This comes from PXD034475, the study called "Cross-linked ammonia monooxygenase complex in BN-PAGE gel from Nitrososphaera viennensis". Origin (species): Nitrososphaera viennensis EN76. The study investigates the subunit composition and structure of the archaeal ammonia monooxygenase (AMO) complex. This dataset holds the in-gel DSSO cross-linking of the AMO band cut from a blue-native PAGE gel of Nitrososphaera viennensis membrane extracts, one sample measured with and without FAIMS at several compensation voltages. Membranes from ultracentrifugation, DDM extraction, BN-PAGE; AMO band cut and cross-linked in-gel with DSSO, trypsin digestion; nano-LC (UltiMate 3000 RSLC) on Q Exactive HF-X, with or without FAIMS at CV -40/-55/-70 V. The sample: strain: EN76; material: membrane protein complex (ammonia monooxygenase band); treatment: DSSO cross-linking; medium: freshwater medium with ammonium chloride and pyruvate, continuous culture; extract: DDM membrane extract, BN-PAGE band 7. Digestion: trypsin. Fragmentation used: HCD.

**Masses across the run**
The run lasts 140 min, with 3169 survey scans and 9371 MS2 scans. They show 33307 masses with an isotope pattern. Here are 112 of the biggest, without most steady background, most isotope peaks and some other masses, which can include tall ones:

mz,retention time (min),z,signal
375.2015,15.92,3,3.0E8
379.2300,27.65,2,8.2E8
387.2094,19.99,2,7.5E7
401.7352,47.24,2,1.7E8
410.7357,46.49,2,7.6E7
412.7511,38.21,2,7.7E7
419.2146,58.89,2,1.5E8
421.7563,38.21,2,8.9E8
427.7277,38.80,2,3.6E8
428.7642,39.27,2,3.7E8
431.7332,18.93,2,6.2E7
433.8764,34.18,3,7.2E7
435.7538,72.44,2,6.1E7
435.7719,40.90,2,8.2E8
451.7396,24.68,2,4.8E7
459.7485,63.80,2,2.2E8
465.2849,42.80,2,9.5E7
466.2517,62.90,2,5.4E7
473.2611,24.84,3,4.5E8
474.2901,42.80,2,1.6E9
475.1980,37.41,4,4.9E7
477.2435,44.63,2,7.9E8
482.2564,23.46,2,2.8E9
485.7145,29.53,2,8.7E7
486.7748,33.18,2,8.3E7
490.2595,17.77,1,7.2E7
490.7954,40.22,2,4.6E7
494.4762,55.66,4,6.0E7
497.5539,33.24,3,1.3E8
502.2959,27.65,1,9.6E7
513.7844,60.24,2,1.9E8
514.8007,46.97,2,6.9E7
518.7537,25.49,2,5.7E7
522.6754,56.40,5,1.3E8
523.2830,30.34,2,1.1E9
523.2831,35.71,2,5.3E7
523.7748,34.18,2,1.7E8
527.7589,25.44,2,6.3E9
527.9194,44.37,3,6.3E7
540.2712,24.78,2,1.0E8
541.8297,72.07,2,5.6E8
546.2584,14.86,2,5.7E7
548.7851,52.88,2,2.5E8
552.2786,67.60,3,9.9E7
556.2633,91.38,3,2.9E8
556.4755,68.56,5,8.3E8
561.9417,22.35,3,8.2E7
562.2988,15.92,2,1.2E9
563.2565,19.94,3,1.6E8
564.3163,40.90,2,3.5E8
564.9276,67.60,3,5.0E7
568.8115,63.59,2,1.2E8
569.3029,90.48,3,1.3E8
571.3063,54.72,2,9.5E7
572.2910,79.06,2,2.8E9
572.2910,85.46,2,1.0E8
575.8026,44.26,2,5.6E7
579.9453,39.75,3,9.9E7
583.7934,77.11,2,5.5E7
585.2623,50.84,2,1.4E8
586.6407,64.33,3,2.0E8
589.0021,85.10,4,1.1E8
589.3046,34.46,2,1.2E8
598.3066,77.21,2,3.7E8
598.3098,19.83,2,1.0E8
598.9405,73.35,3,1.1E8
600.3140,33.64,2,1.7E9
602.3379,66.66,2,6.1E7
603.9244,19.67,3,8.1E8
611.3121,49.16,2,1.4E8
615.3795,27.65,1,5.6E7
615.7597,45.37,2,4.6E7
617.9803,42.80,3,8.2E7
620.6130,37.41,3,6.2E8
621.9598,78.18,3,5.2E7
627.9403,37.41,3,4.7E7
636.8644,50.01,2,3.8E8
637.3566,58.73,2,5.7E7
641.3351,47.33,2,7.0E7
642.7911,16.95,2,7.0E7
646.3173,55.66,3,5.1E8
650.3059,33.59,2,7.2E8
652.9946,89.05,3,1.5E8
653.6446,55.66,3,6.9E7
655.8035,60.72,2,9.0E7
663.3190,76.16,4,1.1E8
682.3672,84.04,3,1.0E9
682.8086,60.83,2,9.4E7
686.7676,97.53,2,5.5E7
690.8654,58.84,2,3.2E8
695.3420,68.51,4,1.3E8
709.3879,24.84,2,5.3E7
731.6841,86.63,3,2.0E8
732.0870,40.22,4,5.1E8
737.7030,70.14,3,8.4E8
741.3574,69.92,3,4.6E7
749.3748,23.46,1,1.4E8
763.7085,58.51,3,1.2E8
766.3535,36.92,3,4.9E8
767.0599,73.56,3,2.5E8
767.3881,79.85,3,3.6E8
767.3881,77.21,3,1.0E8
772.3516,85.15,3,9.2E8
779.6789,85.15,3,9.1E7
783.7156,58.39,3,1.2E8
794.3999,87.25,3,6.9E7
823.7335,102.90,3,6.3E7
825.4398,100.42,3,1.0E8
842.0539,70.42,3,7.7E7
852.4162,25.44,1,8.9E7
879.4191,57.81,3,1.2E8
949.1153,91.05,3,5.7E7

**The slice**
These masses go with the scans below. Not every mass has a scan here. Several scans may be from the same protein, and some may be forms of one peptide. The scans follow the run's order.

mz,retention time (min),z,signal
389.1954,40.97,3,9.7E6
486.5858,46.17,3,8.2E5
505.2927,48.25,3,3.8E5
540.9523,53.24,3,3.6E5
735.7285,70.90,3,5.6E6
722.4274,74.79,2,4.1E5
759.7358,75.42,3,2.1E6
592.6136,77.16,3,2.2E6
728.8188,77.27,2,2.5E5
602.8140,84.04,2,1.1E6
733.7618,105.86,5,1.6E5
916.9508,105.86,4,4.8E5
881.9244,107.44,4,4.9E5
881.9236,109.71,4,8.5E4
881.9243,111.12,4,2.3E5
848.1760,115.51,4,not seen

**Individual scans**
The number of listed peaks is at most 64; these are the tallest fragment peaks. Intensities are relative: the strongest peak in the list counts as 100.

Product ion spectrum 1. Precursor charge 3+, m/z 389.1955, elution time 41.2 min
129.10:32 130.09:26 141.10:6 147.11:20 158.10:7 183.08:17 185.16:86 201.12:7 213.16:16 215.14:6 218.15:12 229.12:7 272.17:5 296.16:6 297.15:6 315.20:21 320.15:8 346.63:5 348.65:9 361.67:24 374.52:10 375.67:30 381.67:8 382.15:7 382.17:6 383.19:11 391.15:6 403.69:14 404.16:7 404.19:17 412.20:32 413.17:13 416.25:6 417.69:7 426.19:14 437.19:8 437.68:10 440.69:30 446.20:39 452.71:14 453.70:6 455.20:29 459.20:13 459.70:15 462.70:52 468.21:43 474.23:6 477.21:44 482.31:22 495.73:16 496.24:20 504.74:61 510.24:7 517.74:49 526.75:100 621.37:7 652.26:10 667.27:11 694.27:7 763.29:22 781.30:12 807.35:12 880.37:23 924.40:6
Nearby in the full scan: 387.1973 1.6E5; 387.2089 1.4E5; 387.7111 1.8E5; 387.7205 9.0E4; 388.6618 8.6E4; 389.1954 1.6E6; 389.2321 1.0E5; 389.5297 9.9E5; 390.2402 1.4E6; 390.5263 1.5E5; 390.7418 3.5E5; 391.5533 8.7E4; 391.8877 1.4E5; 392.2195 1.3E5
Best candidate: LVELGAETPAK with a calcium ion in place of two protons (+37.947 Da); the site is not settled
Assignment confidence: 0.90
Fragment assignments:
129.10 32 y1-H2O
130.09 26 y1-NH3
141.10 6 ?
147.11 20 y1
158.10 7 y3²⁺
183.08 17 ?
185.16 86 a2
201.12 7 y2-NH3
213.16 16 b2
215.14 6 ?
218.15 12 y2
229.12 7 int. VE
272.17 5 ?
296.16 6 ?
297.15 6 ?
315.20 21 y3
320.15 8 ?
346.63 5 ?
348.65 9 ?
361.67 24 ?
374.52 10 ?
375.67 30 ?
381.67 8 ?
382.15 7 ?
382.17 6 ?
383.19 11 prec-H2O³⁺
391.15 6 ?
403.69 14 y8-H2O²⁺
404.16 7 ?
404.19 17 ?
412.20 32 ?
413.17 13 ?
416.25 6 y4
417.69 7 ?
426.19 14 ?
437.19 8 ?
437.68 10 ?
440.69 30 ?
446.20 39 ?
452.71 14 ?
453.70 6 ?
455.20 29 ?
459.20 13 ?
459.70 15 ?
462.70 52 ?
468.21 43 y9-H2O²⁺
474.23 6 ?
477.21 44 y9²⁺
482.31 22 ?
495.73 16 ?
496.24 20 ?
504.74 61 ?
510.24 7 ?
517.74 49 y10-H2O²⁺
526.75 100 y10²⁺
621.37 7 ?
652.26 10 ?
667.27 11 ?
694.27 7 y7-NH3
763.29 22 ?
781.30 12 ?
807.35 12 y8-NH3
880.37 23 ?
924.40 6 ?

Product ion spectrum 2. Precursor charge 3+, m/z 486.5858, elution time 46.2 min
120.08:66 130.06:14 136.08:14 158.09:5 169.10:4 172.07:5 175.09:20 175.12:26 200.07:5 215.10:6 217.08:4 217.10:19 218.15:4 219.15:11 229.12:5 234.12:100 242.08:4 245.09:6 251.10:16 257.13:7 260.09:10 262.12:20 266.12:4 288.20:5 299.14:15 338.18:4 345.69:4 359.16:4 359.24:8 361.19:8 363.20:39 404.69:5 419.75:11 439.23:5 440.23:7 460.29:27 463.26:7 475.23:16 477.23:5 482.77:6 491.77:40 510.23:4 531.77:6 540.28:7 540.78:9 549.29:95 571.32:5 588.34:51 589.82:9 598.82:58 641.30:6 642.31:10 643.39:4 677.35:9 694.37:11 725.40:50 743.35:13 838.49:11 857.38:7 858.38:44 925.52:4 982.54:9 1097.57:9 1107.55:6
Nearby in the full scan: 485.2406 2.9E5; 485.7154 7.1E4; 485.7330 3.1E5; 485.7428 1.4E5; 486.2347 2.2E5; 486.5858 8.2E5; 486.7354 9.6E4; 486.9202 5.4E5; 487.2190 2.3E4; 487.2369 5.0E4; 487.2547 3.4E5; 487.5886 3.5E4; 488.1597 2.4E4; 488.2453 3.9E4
Best candidate: NFVDGSLHQTAIR
Assignment confidence: 0.99
Fragment assignments:
120.08 66 immonium F
130.06 14 ?
136.08 14 ?
158.09 5 y1-NH3
169.10 4 ?
172.07 5 ?
175.09 20 ?
175.12 26 y1
200.07 5 ?
215.10 6 int. VD
217.08 4 ?
217.10 19 ?
218.15 4 ?
219.15 11 ?
229.12 5 ?
234.12 100 a2
242.08 4 int. DGS-H2O
245.09 6 b2-NH3
251.10 16 ?
257.13 7 ?
260.09 10 int. DGS
262.12 20 b2
266.12 4 int. HQ
288.20 5 y2
299.14 15 ?
338.18 4 int. SLH
345.69 4 ?
359.16 4 int. VDGS
359.24 8 y3
361.19 8 b3
363.20 39 y6²⁺
404.69 5 ?
419.75 11 y7²⁺
439.23 5 ?
440.23 7 ?
460.29 27 y4
463.26 7 y8²⁺
475.23 16 ?
477.23 5 ?
482.77 6 y9-H2O²⁺
491.77 40 y9²⁺
510.23 4 ?
531.77 6 ?
540.28 7 y10-H2O²⁺
540.78 9 y10-NH3²⁺
549.29 95 y10²⁺
571.32 5 y5-NH3
588.34 51 y5
589.82 9 y11-H2O²⁺
598.82 58 y11²⁺
641.30 6 ?
642.31 10 ?
643.39 4 ?
677.35 9 ?
694.37 11 ?
725.40 50 y6
743.35 13 ?
838.49 11 y7
857.38 7 ?
858.38 44 ?
925.52 4 y8
982.54 9 y9
1097.57 9 y10
1107.55 6 ?

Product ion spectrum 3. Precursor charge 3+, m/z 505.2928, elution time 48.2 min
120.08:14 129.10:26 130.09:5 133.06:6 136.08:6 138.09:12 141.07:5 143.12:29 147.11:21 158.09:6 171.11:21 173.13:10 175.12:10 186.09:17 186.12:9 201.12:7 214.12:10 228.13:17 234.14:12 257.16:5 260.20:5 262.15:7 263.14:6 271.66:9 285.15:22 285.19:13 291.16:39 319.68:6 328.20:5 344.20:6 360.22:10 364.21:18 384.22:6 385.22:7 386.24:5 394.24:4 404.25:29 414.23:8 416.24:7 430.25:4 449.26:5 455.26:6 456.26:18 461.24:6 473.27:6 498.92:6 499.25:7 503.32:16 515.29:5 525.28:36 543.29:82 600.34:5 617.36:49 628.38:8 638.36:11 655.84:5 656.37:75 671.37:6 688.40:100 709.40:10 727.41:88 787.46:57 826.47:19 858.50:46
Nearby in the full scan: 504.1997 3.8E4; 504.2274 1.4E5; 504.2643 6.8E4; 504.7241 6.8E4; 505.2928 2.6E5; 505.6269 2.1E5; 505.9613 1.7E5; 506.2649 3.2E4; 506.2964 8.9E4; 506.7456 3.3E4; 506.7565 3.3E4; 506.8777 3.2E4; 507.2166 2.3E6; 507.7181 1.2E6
Best candidate: KGAAGASIAVANVLGSK
Assignment confidence: 0.99
Fragment assignments:
120.08 14 b3-H2O²⁺
129.10 26 y1-H2O
130.09 5 y1-NH3
133.06 6 ?
136.08 6 ?
138.09 12 ?
141.07 5 ?
143.12 29 int. AV-CO
147.11 21 y1
158.09 6 int. AN-CO
171.11 21 int. AV
173.13 10 int. SI-CO
175.12 10 ?
186.09 17 int. AN
186.12 9 b2
201.12 7 int. SI
214.12 10 int. NV
228.13 17 ?
234.14 12 y2
257.16 5 b3
260.20 5 ?
262.15 7 ?
263.14 6 b7-H2O²⁺
271.66 9 ?
285.15 22 int. VAN
285.19 13 ?
291.16 39 y3
319.68 6 b8-H2O²⁺
328.20 5 b4
344.20 6 ?
360.22 10 ?
364.21 18 b9²⁺
384.22 6 int. VANV
385.22 7 b5
386.24 5 y4-H2O
394.24 4 y8²⁺
404.25 29 y4
414.23 8 ?
416.24 7 ?
430.25 4 ?
449.26 5 b11²⁺
455.26 6 ?
456.26 18 b6
461.24 6 ?
473.27 6 ?
498.92 6 ?
499.25 7 ?
503.32 16 y5
515.29 5 a7
525.28 36 b7-H2O
543.29 82 b7
600.34 5 y6-NH3
617.36 49 y6
628.38 8 a8
638.36 11 b8-H2O
655.84 5 ?
656.37 75 b8
671.37 6 y7-NH3
688.40 100 y7
709.40 10 b9-H2O
727.41 88 b9
787.46 57 y8
826.47 19 b10
858.50 46 y9

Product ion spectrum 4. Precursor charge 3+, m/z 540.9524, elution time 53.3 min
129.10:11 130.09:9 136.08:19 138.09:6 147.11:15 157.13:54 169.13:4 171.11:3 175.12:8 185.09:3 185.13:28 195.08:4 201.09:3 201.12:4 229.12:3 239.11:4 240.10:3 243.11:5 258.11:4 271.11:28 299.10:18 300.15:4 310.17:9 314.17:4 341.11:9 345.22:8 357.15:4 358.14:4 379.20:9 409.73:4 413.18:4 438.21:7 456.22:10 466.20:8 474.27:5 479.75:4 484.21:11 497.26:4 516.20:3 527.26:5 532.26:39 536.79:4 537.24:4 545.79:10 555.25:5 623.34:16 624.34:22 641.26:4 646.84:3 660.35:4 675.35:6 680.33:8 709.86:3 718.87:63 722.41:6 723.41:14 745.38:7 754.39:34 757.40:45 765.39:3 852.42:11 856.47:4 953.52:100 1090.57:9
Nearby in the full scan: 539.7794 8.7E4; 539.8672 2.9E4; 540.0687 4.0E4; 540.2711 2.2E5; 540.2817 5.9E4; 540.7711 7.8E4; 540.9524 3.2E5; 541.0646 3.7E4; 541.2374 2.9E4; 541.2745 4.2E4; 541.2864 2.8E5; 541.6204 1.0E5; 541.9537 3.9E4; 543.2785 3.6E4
Best candidate: LASGTTHPVPWELGR
Assignment confidence: 0.99
Fragment assignments:
129.10 11 ?
130.09 9 ?
136.08 19 ?
138.09 6 ?
147.11 15 ?
157.13 54 a2
169.13 4 ?
171.11 3 int. LG
175.12 8 y1
185.09 3 ?
185.13 28 b2
195.08 4 ?
201.09 3 ?
201.12 4 ?
229.12 3 ?
239.11 4 int. TH
240.10 3 ?
243.11 5 ?
258.11 4 ?
271.11 28 ?
299.10 18 ?
300.15 4 int. ELG
310.17 9 ?
314.17 4 ?
341.11 9 ?
345.22 8 y3
357.15 4 ?
358.14 4 ?
379.20 9 y6²⁺
409.73 4 ?
413.18 4 int. PWE
438.21 7 ?
456.22 10 ?
466.20 8 ?
474.27 5 y4
479.75 4 ?
484.21 11 ?
497.26 4 ?
516.20 3 ?
527.26 5 ?
532.26 39 ?
536.79 4 y9-H2O²⁺
537.24 4 ?
545.79 10 y9²⁺
555.25 5 ?
623.34 16 ?
624.34 22 ?
641.26 4 ?
646.84 3 y11²⁺
660.35 4 y5
675.35 6 y12²⁺
680.33 8 ?
709.86 3 y13-H2O²⁺
718.87 63 y13²⁺
722.41 6 ?
723.41 14 ?
745.38 7 y14-H2O²⁺
754.39 34 y14²⁺
757.40 45 y6
765.39 3 b8
852.42 11 ?
856.47 4 y7
953.52 100 y8
1090.57 9 y9

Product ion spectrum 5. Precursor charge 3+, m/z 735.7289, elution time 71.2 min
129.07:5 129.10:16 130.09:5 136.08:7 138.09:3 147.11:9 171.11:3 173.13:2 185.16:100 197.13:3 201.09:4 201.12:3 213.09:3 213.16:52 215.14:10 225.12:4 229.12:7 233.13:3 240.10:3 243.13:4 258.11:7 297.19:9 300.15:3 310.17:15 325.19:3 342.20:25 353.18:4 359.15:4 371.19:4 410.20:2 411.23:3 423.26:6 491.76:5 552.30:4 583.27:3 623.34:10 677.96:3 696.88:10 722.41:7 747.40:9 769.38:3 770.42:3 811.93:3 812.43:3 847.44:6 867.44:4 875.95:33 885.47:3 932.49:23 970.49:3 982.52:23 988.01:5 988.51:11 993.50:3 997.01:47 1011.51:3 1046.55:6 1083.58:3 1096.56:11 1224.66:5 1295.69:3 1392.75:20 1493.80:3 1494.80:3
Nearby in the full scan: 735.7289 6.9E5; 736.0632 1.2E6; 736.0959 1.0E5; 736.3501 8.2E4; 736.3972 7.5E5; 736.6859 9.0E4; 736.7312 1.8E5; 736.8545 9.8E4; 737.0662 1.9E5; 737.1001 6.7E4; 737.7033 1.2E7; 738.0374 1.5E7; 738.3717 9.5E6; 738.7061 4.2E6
Compared with scan 1, the neutral mass is about 1039.60 Da heavier. The peaks in common include that scan's b2 and y1. Moved by the same mass, divided by the ion's charge: that scan's y9²⁺ to 997.01 (y18²⁺ here), y10²⁺ to 1046.55 (y19²⁺ here).
Best candidate: LVELGAETPAKNPYVAELYK
Assignment confidence: 0.99
Fragment assignments:
129.07 5 int. GA
129.10 16 y1-H2O
130.09 5 y1-NH3
136.08 7 immonium Y
138.09 3 ?
147.11 9 y1
171.11 3 int. LG
173.13 2 ?
185.16 100 a2
197.13 3 ?
201.09 4 int. AE
201.12 3 int. VE-CO
213.09 3 ?
213.16 52 b2
215.14 10 int. EL-CO
225.12 4 int. EL-H2O
229.12 7 int. VE
233.13 3 ?
240.10 3 int. GAE-H2O
243.13 4 int. EL
258.11 7 int. GAE
297.19 9 int. PAK
300.15 3 int. ELG
310.17 15 y2
325.19 3 ?
342.20 25 b3
353.18 4 ?
359.15 4 int. GAET
371.19 4 int. ELGA
410.20 2 ?
411.23 3 int. PAKN
423.26 6 y3
491.76 5 y8²⁺
552.30 4 y4
583.27 3 ?
623.34 10 y5
677.96 3 ?
696.88 10 y12²⁺
722.41 7 y6
747.40 9 y13²⁺
769.38 3 ?
770.42 3 ?
811.93 3 y14²⁺
812.43 3 y14²⁺ isotope
847.44 6 y15²⁺
867.44 4 ?
875.95 33 y16²⁺
885.47 3 y7
932.49 23 y17²⁺
970.49 3 ?
982.52 23 y8
988.01 5 y18-H2O²⁺
988.51 11 y18-H2O²⁺ isotope
993.50 3 ?
997.01 47 y18²⁺
1011.51 3 ?
1046.55 6 y19²⁺
1083.58 3 ?
1096.56 11 y9
1224.66 5 y10
1295.69 3 y11
1392.75 20 y12
1493.80 3 y13
1494.80 3 y13 isotope

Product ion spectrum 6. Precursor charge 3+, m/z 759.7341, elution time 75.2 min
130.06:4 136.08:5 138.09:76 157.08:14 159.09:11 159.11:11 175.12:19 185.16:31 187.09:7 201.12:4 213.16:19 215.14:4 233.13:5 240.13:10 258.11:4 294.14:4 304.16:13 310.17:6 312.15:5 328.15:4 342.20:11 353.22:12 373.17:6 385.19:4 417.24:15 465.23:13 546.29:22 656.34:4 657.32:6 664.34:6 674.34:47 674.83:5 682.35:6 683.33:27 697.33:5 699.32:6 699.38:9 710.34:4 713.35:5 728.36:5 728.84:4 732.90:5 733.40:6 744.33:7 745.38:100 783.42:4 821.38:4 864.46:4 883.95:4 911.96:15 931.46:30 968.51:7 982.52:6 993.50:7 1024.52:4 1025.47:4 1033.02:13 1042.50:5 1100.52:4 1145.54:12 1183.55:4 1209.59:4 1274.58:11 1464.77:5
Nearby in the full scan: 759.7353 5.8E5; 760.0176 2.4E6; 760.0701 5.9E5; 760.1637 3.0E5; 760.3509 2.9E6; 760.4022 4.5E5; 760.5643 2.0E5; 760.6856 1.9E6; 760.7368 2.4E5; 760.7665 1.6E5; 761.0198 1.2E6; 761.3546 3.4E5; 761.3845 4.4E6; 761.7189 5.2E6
Best candidate: unidentified

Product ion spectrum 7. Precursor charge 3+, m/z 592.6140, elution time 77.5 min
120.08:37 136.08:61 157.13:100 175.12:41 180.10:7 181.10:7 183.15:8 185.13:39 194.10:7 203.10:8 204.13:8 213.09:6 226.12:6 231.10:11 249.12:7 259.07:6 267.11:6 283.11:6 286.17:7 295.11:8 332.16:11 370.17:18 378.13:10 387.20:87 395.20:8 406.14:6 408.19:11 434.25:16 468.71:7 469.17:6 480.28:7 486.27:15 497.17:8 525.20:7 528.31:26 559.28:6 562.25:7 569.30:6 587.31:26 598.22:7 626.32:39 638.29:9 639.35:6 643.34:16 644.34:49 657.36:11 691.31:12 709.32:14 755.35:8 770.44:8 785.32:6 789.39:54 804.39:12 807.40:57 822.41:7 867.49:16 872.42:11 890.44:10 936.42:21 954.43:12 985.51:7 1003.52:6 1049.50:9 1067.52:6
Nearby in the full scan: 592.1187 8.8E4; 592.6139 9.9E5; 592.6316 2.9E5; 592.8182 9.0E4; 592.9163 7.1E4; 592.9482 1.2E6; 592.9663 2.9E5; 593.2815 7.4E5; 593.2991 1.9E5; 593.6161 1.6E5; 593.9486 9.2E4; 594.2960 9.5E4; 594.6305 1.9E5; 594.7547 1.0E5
Best candidate: ALTEM(+15.99)FLM(+15.99)YGTVPDR
Assignment confidence: 0.99
Fragment assignments:
120.08 37 immonium F
136.08 61 immonium Y
157.13 100 a2
175.12 41 y1
180.10 7 ?
181.10 7 ?
183.15 8 ?
185.13 39 b2
194.10 7 y3²⁺
203.10 8 int. TE-CO
204.13 8 ?
213.09 6 int. PD
226.12 6 ?
231.10 11 int. TE
249.12 7 ?
259.07 6 ?
267.11 6 int. M(+15.99)F-CO
283.11 6 ?
286.17 7 b3
295.11 8 int. M(+15.99)F
332.16 11 ?
370.17 18 y3-NH3
378.13 10 int. TEM(+15.99)
387.20 87 y3
395.20 8 y7-H2O²⁺
406.14 6 ?
408.19 11 int. M(+15.99)FL
434.25 16 ?
468.71 7 y8-H2O²⁺
469.17 6 int. M(+15.99)YGT
480.28 7 ?
486.27 15 y4
497.17 8 ?
525.20 7 int. TEM(+15.99)F
528.31 26 ?
559.28 6 ?
562.25 7 b5
569.30 6 y5-H2O
587.31 26 y5
598.22 7 ?
626.32 39 y6-H2O
638.29 9 ?
639.35 6 ?
643.34 16 ?
644.34 49 y6
657.36 11 ?
691.31 12 b6-H2O
709.32 14 b6
755.35 8 ?
770.44 8 ?
785.32 6 ?
789.39 54 y7-H2O
804.39 12 b7-H2O
807.40 57 y7
822.41 7 b7
867.49 16 ?
872.42 11 ?
890.44 10 y8-CH4SO
936.42 21 y8-H2O
954.43 12 y8
985.51 7 ?
1003.52 6 y9-CH4SO
1049.50 9 y9-H2O
1067.52 6 y9

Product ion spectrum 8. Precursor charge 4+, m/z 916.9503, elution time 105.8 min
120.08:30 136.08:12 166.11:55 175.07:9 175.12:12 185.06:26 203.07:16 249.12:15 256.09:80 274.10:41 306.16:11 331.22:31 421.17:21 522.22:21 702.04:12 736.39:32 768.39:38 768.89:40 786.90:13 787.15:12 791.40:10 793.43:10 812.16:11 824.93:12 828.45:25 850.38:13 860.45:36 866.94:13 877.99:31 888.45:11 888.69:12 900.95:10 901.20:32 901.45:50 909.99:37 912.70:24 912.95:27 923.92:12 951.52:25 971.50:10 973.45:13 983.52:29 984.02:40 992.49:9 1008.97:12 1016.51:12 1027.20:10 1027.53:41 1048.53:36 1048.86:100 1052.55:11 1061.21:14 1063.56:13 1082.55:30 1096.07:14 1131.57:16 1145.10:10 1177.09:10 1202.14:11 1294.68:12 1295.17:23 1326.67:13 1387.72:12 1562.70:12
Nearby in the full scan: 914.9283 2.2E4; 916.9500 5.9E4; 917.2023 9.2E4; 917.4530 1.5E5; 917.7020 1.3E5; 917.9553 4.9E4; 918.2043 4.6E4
Best candidate: DSAFTPAHWWLYSHFVALPVGWGM(+15.99)VAIYDRR
Assignment confidence: 0.98
Fragment assignments:
120.08 30 immonium F
136.08 12 immonium Y
166.11 55 y2²⁺
175.07 9 a2
175.12 12 y1
185.06 26 b2-H2O
203.07 16 b2
249.12 15 int. FT
256.09 80 b3-H2O
274.10 41 b3
306.16 11 int. PAH
331.22 31 y2
421.17 21 b4
522.22 21 b5
702.04 12 ?
736.39 32 y13-CH4SO²⁺
768.39 38 y13²⁺
768.89 40 y13²⁺ isotope
786.90 13 ?
787.15 12 ?
791.40 10 int. PAHWWL
793.43 10 y6
812.16 11 ?
824.93 12 y14²⁺
828.45 25 y15-CH4SO²⁺
850.38 13 b14²⁺
860.45 36 y15²⁺
866.94 13 ?
877.99 31 y16-CH4SO²⁺
888.45 11 ?
888.69 12 ?
900.95 10 prec-CH4SO⁴⁺
901.20 32 prec-CH4SO⁴⁺ isotope
901.45 50 prec-CH4SO⁴⁺ 2nd isotope
909.99 37 y16²⁺
912.70 24 prec-NH3⁴⁺
912.95 27 prec-NH3⁴⁺ isotope
923.92 12 b15²⁺
951.52 25 y17-CH4SO²⁺
971.50 10 ?
973.45 13 b16²⁺
983.52 29 y17²⁺
984.02 40 y17²⁺ isotope
992.49 9 y24³⁺
1008.97 12 b17²⁺
1016.51 12 ?
1027.20 10 ?
1027.53 41 ?
1048.53 36 y26³⁺
1048.86 100 y26³⁺ isotope
1052.55 11 ?
1061.21 14 ?
1063.56 13 ?
1082.55 30 ?
1096.07 14 ?
1131.57 16 ?
1145.10 10 y20-CH4SO²⁺
1177.09 10 y20²⁺
1202.14 11 ?
1294.68 12 y22-CH4SO²⁺
1295.17 23 ?
1326.67 13 y22²⁺
1387.72 12 ?
1562.70 12 b13

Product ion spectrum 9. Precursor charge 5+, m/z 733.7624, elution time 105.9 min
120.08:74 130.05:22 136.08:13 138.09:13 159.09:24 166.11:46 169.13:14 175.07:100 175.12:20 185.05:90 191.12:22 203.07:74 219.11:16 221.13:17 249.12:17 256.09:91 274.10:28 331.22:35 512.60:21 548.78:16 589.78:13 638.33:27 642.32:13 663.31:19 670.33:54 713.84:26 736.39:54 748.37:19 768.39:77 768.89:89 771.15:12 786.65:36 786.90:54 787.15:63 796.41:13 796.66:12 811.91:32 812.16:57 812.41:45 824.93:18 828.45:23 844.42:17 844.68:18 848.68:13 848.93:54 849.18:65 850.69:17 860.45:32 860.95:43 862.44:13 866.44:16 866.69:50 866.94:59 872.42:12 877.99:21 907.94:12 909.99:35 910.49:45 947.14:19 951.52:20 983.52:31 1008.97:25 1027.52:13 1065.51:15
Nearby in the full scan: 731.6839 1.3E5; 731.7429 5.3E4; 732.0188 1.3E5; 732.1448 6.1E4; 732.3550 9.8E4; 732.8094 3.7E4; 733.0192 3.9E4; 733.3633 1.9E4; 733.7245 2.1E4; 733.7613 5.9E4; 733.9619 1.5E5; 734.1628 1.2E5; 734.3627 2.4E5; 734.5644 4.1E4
Same neutral mass as scan 8, at another charge and at about the same time. The peaks in common include scan 8's y1, y2, y2²⁺, y13²⁺, y14²⁺, y15²⁺, y16²⁺ and y17²⁺.
Best candidate: DSAFTPAHWWLYSHFVALPVGWGM(+15.99)VAIYDRR
Assignment confidence: 0.90
Fragment assignments:
120.08 74 immonium F
130.05 22 ?
136.08 13 immonium Y
138.09 13 ?
159.09 24 immonium W
166.11 46 y2²⁺
169.13 14 ?
175.07 100 a2
175.12 20 y1
185.05 90 b2-H2O
191.12 22 int. AF-CO
203.07 74 b2
219.11 16 int. AF
221.13 17 int. FT-CO
249.12 17 int. FT
256.09 91 b3-H2O
274.10 28 b3
331.22 35 y2
512.60 21 y13³⁺
548.78 16 y9²⁺
589.78 13 ?
638.33 27 y11-CH4SO²⁺
642.32 13 ?
663.31 19 ?
670.33 54 y11²⁺
713.84 26 ?
736.39 54 y13-CH4SO²⁺
748.37 19 ?
768.39 77 y13²⁺
768.89 89 y13²⁺ isotope
771.15 12 ?
786.65 36 ?
786.90 54 ?
787.15 63 ?
796.41 13 ?
796.66 12 ?
811.91 32 ?
812.16 57 ?
812.41 45 ?
824.93 18 y14²⁺
828.45 23 y15-CH4SO²⁺
844.42 17 ?
844.68 18 ?
848.68 13 ?
848.93 54 ?
849.18 65 ?
850.69 17 ?
860.45 32 y15²⁺
860.95 43 y15²⁺ isotope
862.44 13 ?
866.44 16 ?
866.69 50 ?
866.94 59 ?
872.42 12 ?
877.99 21 y16-CH4SO²⁺
907.94 12 ?
909.99 35 y16²⁺
910.49 45 y16²⁺ isotope
947.14 19 ?
951.52 20 y17-CH4SO²⁺
983.52 31 y17²⁺
1008.97 25 b17²⁺
1027.52 13 ?
1065.51 15 b18²⁺

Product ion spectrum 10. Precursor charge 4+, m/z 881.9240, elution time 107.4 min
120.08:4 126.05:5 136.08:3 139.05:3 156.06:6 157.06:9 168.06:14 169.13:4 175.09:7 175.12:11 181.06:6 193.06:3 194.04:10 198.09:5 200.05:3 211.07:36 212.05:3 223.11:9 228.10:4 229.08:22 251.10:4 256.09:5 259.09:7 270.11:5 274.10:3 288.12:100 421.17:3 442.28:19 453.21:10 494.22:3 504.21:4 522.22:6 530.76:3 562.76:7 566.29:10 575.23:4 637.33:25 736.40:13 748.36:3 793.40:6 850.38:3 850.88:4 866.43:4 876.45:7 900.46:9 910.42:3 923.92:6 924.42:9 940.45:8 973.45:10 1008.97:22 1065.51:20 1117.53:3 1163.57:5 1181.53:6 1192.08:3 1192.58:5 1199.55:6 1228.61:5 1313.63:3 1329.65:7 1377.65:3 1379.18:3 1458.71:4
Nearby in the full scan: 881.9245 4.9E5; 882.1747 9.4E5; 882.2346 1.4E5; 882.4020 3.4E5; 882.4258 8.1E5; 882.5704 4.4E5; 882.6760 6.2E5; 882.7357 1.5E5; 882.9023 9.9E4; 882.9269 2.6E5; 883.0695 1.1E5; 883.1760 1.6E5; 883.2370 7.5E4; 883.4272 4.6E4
Against scan 8, this peptide measures about 140.11 Da lighter. The peaks in common include that scan's b3, b4, b5, b14²⁺, b15²⁺, b16²⁺, b17²⁺ and y1.
Best candidate: DSAFTPAHWWLYSHFVALPVGW(+15.99)GM(+15.99)VAIYDR
Assignment confidence: 0.75
Fragment assignments:
120.08 4 immonium F
126.05 5 ?
136.08 3 immonium Y
139.05 3 ?
156.06 6 ?
157.06 9 ?
168.06 14 ?
169.13 4 ?
175.09 7 ?
175.12 11 y1
181.06 6 ?
193.06 3 ?
194.04 10 ?
198.09 5 ?
200.05 3 ?
211.07 36 ?
212.05 3 ?
223.11 9 ?
228.10 4 ?
229.08 22 ?
251.10 4 ?
256.09 5 b3-H2O
259.09 7 ?
270.11 5 ?
274.10 3 b3
288.12 100 ?
421.17 3 b4
442.28 19 ?
453.21 10 y3
494.22 3 a5
504.21 4 b5-H2O
522.22 6 b5
530.76 3 ?
562.76 7 y9-H2O²⁺
566.29 10 y4
575.23 4 ?
637.33 25 y5
736.40 13 y6
748.36 3 ?
793.40 6 ?
850.38 3 b14²⁺
850.88 4 ?
866.43 4 ?
876.45 7 y8-CH4SO
900.46 9 ?
910.42 3 ?
923.92 6 b15²⁺
924.42 9 b15²⁺ isotope
940.45 8 y8
973.45 10 b16²⁺
1008.97 22 b17²⁺
1065.51 20 b18²⁺
1117.53 3 b29³⁺
1163.57 5 b20²⁺
1181.53 6 ?
1192.08 3 b21²⁺
1192.58 5 b21²⁺ isotope
1199.55 6 ?
1228.61 5 ?
1313.63 3 ?
1329.65 7 ?
1377.65 3 y12-H2O
1379.18 3 ?
1458.71 4 ?

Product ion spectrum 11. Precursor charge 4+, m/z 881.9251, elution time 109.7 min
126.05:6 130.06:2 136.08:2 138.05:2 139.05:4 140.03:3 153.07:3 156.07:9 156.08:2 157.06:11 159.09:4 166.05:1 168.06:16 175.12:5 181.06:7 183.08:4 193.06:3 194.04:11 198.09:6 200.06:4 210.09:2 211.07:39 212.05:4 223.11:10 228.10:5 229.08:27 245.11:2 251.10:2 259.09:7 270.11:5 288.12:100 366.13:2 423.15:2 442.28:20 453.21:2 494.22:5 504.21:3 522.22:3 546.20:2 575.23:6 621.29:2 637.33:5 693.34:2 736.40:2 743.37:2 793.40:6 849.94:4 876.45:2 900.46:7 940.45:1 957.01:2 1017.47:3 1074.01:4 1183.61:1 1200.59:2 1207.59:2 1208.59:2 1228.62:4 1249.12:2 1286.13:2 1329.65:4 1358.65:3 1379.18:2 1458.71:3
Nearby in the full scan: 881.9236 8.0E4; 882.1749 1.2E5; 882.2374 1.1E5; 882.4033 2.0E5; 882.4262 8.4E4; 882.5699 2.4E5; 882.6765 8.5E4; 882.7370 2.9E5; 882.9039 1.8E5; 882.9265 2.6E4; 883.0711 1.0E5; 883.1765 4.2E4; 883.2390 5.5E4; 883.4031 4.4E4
Best candidate: DSAFTPAHW(+15.99)WLYSHFVALPVGWGM(+15.99)VAIYDR
Assignment confidence: 0.10
Other contenders: DSAFTPAHWW(+15.99)LYSHFVALPVGWGM(+15.99)VAIYDR (confidence 0.10); DSAFTPAHWWLYSHFVALPVGW(+15.99)GM(+15.99)VAIYDR (confidence 0.10)
Fragment assignments under the best match:
126.05 6 ?
130.06 2 ?
136.08 2 immonium Y
138.05 2 ?
139.05 4 ?
140.03 3 ?
153.07 3 ?
156.07 9 ?
156.08 2 ?
157.06 11 ?
159.09 4 immonium W
166.05 1 ?
168.06 16 ?
175.12 5 y1
181.06 7 ?
183.08 4 ?
193.06 3 ?
194.04 11 ?
198.09 6 ?
200.06 4 ?
210.09 2 ?
211.07 39 ?
212.05 4 ?
223.11 10 ?
228.10 5 ?
229.08 27 ?
245.11 2 ?
251.10 2 ?
259.09 7 ?
270.11 5 ?
288.12 100 ?
366.13 2 ?
423.15 2 ?
442.28 20 ?
453.21 2 y3
494.22 5 a5
504.21 3 b5-H2O
522.22 3 b5
546.20 2 ?
575.23 6 ?
621.29 2 ?
637.33 5 y5
693.34 2 ?
736.40 2 y6
743.37 2 ?
793.40 6 ?
849.94 4 ?
876.45 2 y8-CH4SO
900.46 7 ?
940.45 1 y8
957.01 2 ?
1017.47 3 ?
1074.01 4 ?
1183.61 1 ?
1200.59 2 ?
1207.59 2 ?
1208.59 2 ?
1228.62 4 ?
1249.12 2 ?
1286.13 2 ?
1329.65 4 ?
1358.65 3 ?
1379.18 2 ?
1458.71 3 ?

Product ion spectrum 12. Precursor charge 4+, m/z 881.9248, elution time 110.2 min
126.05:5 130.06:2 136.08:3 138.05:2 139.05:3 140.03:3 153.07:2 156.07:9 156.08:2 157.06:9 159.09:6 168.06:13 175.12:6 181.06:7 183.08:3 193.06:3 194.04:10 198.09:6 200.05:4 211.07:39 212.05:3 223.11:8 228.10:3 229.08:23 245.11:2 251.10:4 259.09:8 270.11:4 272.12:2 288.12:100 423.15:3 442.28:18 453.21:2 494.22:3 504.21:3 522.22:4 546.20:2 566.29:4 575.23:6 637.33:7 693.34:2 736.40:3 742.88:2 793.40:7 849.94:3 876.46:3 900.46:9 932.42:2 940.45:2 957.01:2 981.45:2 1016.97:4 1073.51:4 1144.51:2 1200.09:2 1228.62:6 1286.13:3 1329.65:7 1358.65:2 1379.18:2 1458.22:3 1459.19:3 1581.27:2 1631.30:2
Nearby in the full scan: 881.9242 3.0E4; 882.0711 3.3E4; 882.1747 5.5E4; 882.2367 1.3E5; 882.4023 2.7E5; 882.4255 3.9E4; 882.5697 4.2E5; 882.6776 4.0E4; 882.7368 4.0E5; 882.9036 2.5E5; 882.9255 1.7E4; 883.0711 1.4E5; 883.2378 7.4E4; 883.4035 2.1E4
Best candidate: DSAFTPAHWW(+15.99)LYSHFVALPVGWGM(+15.99)VAIYDR
Assignment confidence: 0.15
Other contenders: DSAFTPAHW(+15.99)WLYSHFVALPVGWGM(+15.99)VAIYDR (confidence 0.15)
Fragment assignments under the best match:
126.05 5 ?
130.06 2 ?
136.08 3 immonium Y
138.05 2 ?
139.05 3 ?
140.03 3 ?
153.07 2 ?
156.07 9 ?
156.08 2 ?
157.06 9 ?
159.09 6 immonium W
168.06 13 ?
175.12 6 y1
181.06 7 ?
183.08 3 ?
193.06 3 ?
194.04 10 ?
198.09 6 ?
200.05 4 ?
211.07 39 ?
212.05 3 ?
223.11 8 ?
228.10 3 ?
229.08 23 ?
245.11 2 ?
251.10 4 ?
259.09 8 ?
270.11 4 ?
272.12 2 ?
288.12 100 ?
423.15 3 ?
442.28 18 ?
453.21 2 y3
494.22 3 a5
504.21 3 b5-H2O
522.22 4 b5
546.20 2 ?
566.29 4 y4
575.23 6 ?
637.33 7 y5
693.34 2 ?
736.40 3 y6
742.88 2 ?
793.40 7 ?
849.94 3 ?
876.46 3 y8-CH4SO
900.46 9 ?
932.42 2 ?
940.45 2 y8
957.01 2 ?
981.45 2 b16²⁺
1016.97 4 b17²⁺
1073.51 4 b18²⁺
1144.51 2 ?
1200.09 2 b21²⁺
1228.62 6 ?
1286.13 3 ?
1329.65 7 ?
1358.65 2 ?
1379.18 2 ?
1458.22 3 ?
1459.19 3 ?
1581.27 2 ?
1631.30 2 ?

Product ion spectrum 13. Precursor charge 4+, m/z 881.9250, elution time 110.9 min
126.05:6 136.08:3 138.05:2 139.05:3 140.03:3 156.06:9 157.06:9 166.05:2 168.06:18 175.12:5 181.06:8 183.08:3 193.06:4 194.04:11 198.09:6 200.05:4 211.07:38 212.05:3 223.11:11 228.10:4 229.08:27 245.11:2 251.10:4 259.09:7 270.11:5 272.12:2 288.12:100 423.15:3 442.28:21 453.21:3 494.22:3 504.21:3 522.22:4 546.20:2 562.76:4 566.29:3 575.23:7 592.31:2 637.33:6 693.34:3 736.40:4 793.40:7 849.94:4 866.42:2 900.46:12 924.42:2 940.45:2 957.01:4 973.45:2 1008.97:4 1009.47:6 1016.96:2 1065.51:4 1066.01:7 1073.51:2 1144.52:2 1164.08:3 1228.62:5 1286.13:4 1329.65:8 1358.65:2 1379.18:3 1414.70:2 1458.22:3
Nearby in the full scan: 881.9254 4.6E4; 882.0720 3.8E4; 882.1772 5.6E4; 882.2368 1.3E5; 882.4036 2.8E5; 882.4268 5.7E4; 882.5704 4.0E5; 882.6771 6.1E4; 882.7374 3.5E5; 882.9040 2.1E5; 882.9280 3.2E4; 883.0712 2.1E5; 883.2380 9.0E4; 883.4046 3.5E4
Best candidate: DSAFTPAHWWLYSHFVALPVGWGM(+31.99)VAIYDR
Assignment confidence: 0.20
Other contenders: DSAFTPAHWWLYSHFVALPVGW(+31.99)GMVAIYDR (confidence 0.15)
Fragment assignments under the best match:
126.05 6 ?
136.08 3 immonium Y
138.05 2 ?
139.05 3 ?
140.03 3 ?
156.06 9 ?
157.06 9 ?
166.05 2 ?
168.06 18 ?
175.12 5 y1
181.06 8 ?
183.08 3 ?
193.06 4 ?
194.04 11 ?
198.09 6 ?
200.05 4 ?
211.07 38 ?
212.05 3 ?
223.11 11 ?
228.10 4 ?
229.08 27 ?
245.11 2 ?
251.10 4 ?
259.09 7 ?
270.11 5 ?
272.12 2 ?
288.12 100 ?
423.15 3 ?
442.28 21 ?
453.21 3 y3
494.22 3 a5
504.21 3 b5-H2O
522.22 4 b5
546.20 2 ?
562.76 4 y9-H2O²⁺
566.29 3 y4
575.23 7 ?
592.31 2 ?
637.33 6 y5
693.34 3 ?
736.40 4 y6
793.40 7 ?
849.94 4 ?
866.42 2 ?
900.46 12 ?
924.42 2 ?
940.45 2 ?
957.01 4 ?
973.45 2 b16²⁺
1008.97 4 b17²⁺
1009.47 6 b17²⁺ isotope
1016.96 2 ?
1065.51 4 b18²⁺
1066.01 7 b18²⁺ isotope
1073.51 2 ?
1144.52 2 ?
1164.08 3 ?
1228.62 5 ?
1286.13 4 ?
1329.65 8 ?
1358.65 2 ?
1379.18 3 ?
1414.70 2 ?
1458.22 3 ?

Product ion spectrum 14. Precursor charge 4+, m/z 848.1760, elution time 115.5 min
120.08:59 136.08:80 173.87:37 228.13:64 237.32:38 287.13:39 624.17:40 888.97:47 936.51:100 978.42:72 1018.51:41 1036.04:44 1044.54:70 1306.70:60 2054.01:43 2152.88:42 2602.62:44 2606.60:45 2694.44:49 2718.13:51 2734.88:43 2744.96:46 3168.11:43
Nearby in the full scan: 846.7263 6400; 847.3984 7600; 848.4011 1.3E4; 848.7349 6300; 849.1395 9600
Best candidate: QGTSIDM(+15.99)LDVQVFYTANALEQLPHEVLVDK
Assignment confidence: 0.60
Fragment assignments:
120.08 59 immonium F
136.08 80 immonium Y
173.87 37 ?
228.13 64 ?
237.32 38 ?
287.13 39 b3
624.17 40 ?
888.97 47 y16²⁺
936.51 100 y8
978.42 72 ?
1018.51 41 ?
1036.04 44 ?
1044.54 70 ?
1306.70 60 y11
2054.01 43 ?
2152.88 42 ?
2602.62 44 ?
2606.60 45 ?
2694.44 49 ?
2718.13 51 ?
2734.88 43 ?
2744.96 46 ?
3168.11 43 ?

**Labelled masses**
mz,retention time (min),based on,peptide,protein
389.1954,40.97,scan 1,"LVELGAETPAK plus a calcium ion in place of two protons (+37.947 Da), site not determined",amoC6
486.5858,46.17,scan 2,NFVDGSLHQTAIR,amoC6
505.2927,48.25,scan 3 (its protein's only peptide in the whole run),KGAAGASIAVANVLGSK,Putative calcium/cation antiporter family protein (A0A060HHT6) (rests on one peptide)
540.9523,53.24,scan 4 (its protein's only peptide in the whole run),LASGTTHPVPWELGR,birA (rests on one peptide)
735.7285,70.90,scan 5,LVELGAETPAKNPYVAELYK,amoC6
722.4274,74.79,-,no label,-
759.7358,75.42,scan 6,no label,-
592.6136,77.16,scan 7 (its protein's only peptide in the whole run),ALTEM(+15.99)FLM(+15.99)YGTVPDR,Putative rhomboid family protein (A0A060HNY9) (rests on one peptide)
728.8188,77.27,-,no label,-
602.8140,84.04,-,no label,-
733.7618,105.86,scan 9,DSAFTPAHWWLYSHFVALPVGWGM(+15.99)VAIYDRR,amoC6
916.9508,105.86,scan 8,DSAFTPAHWWLYSHFVALPVGWGM(+15.99)VAIYDRR,amoC6
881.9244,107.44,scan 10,DSAFTPAHWWLYSHFVALPVGW(+15.99)GM(+15.99)VAIYDR (uncertain),"amoC6, if the peptide is right"
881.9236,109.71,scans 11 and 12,DSAFTPAHWW(+15.99)LYSHFVALPVGWGM(+15.99)VAIYDR (only a guess),"amoC6, if the peptide is right"
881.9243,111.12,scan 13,DSAFTPAHWWLYSHFVALPVGWGM(+31.99)VAIYDR (only a guess),"amoC6, if the peptide is right"
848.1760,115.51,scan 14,QGTSIDM(+15.99)LDVQVFYTANALEQLPHEVLVDK (uncertain),"SpaA-like prealbumin fold domain-containing protein (A0A060HLB2), if the peptide is right"

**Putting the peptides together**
- Scans 1, 2, 5, 8 and 9: 4 peptides of Ammonia monooxygenase, subunit C (amoC6, A0A060HNS7). These scans cover residues 38-81 and 155-174 of its 187 residues. Scans 10, 11, 12 and 13 may belong here too.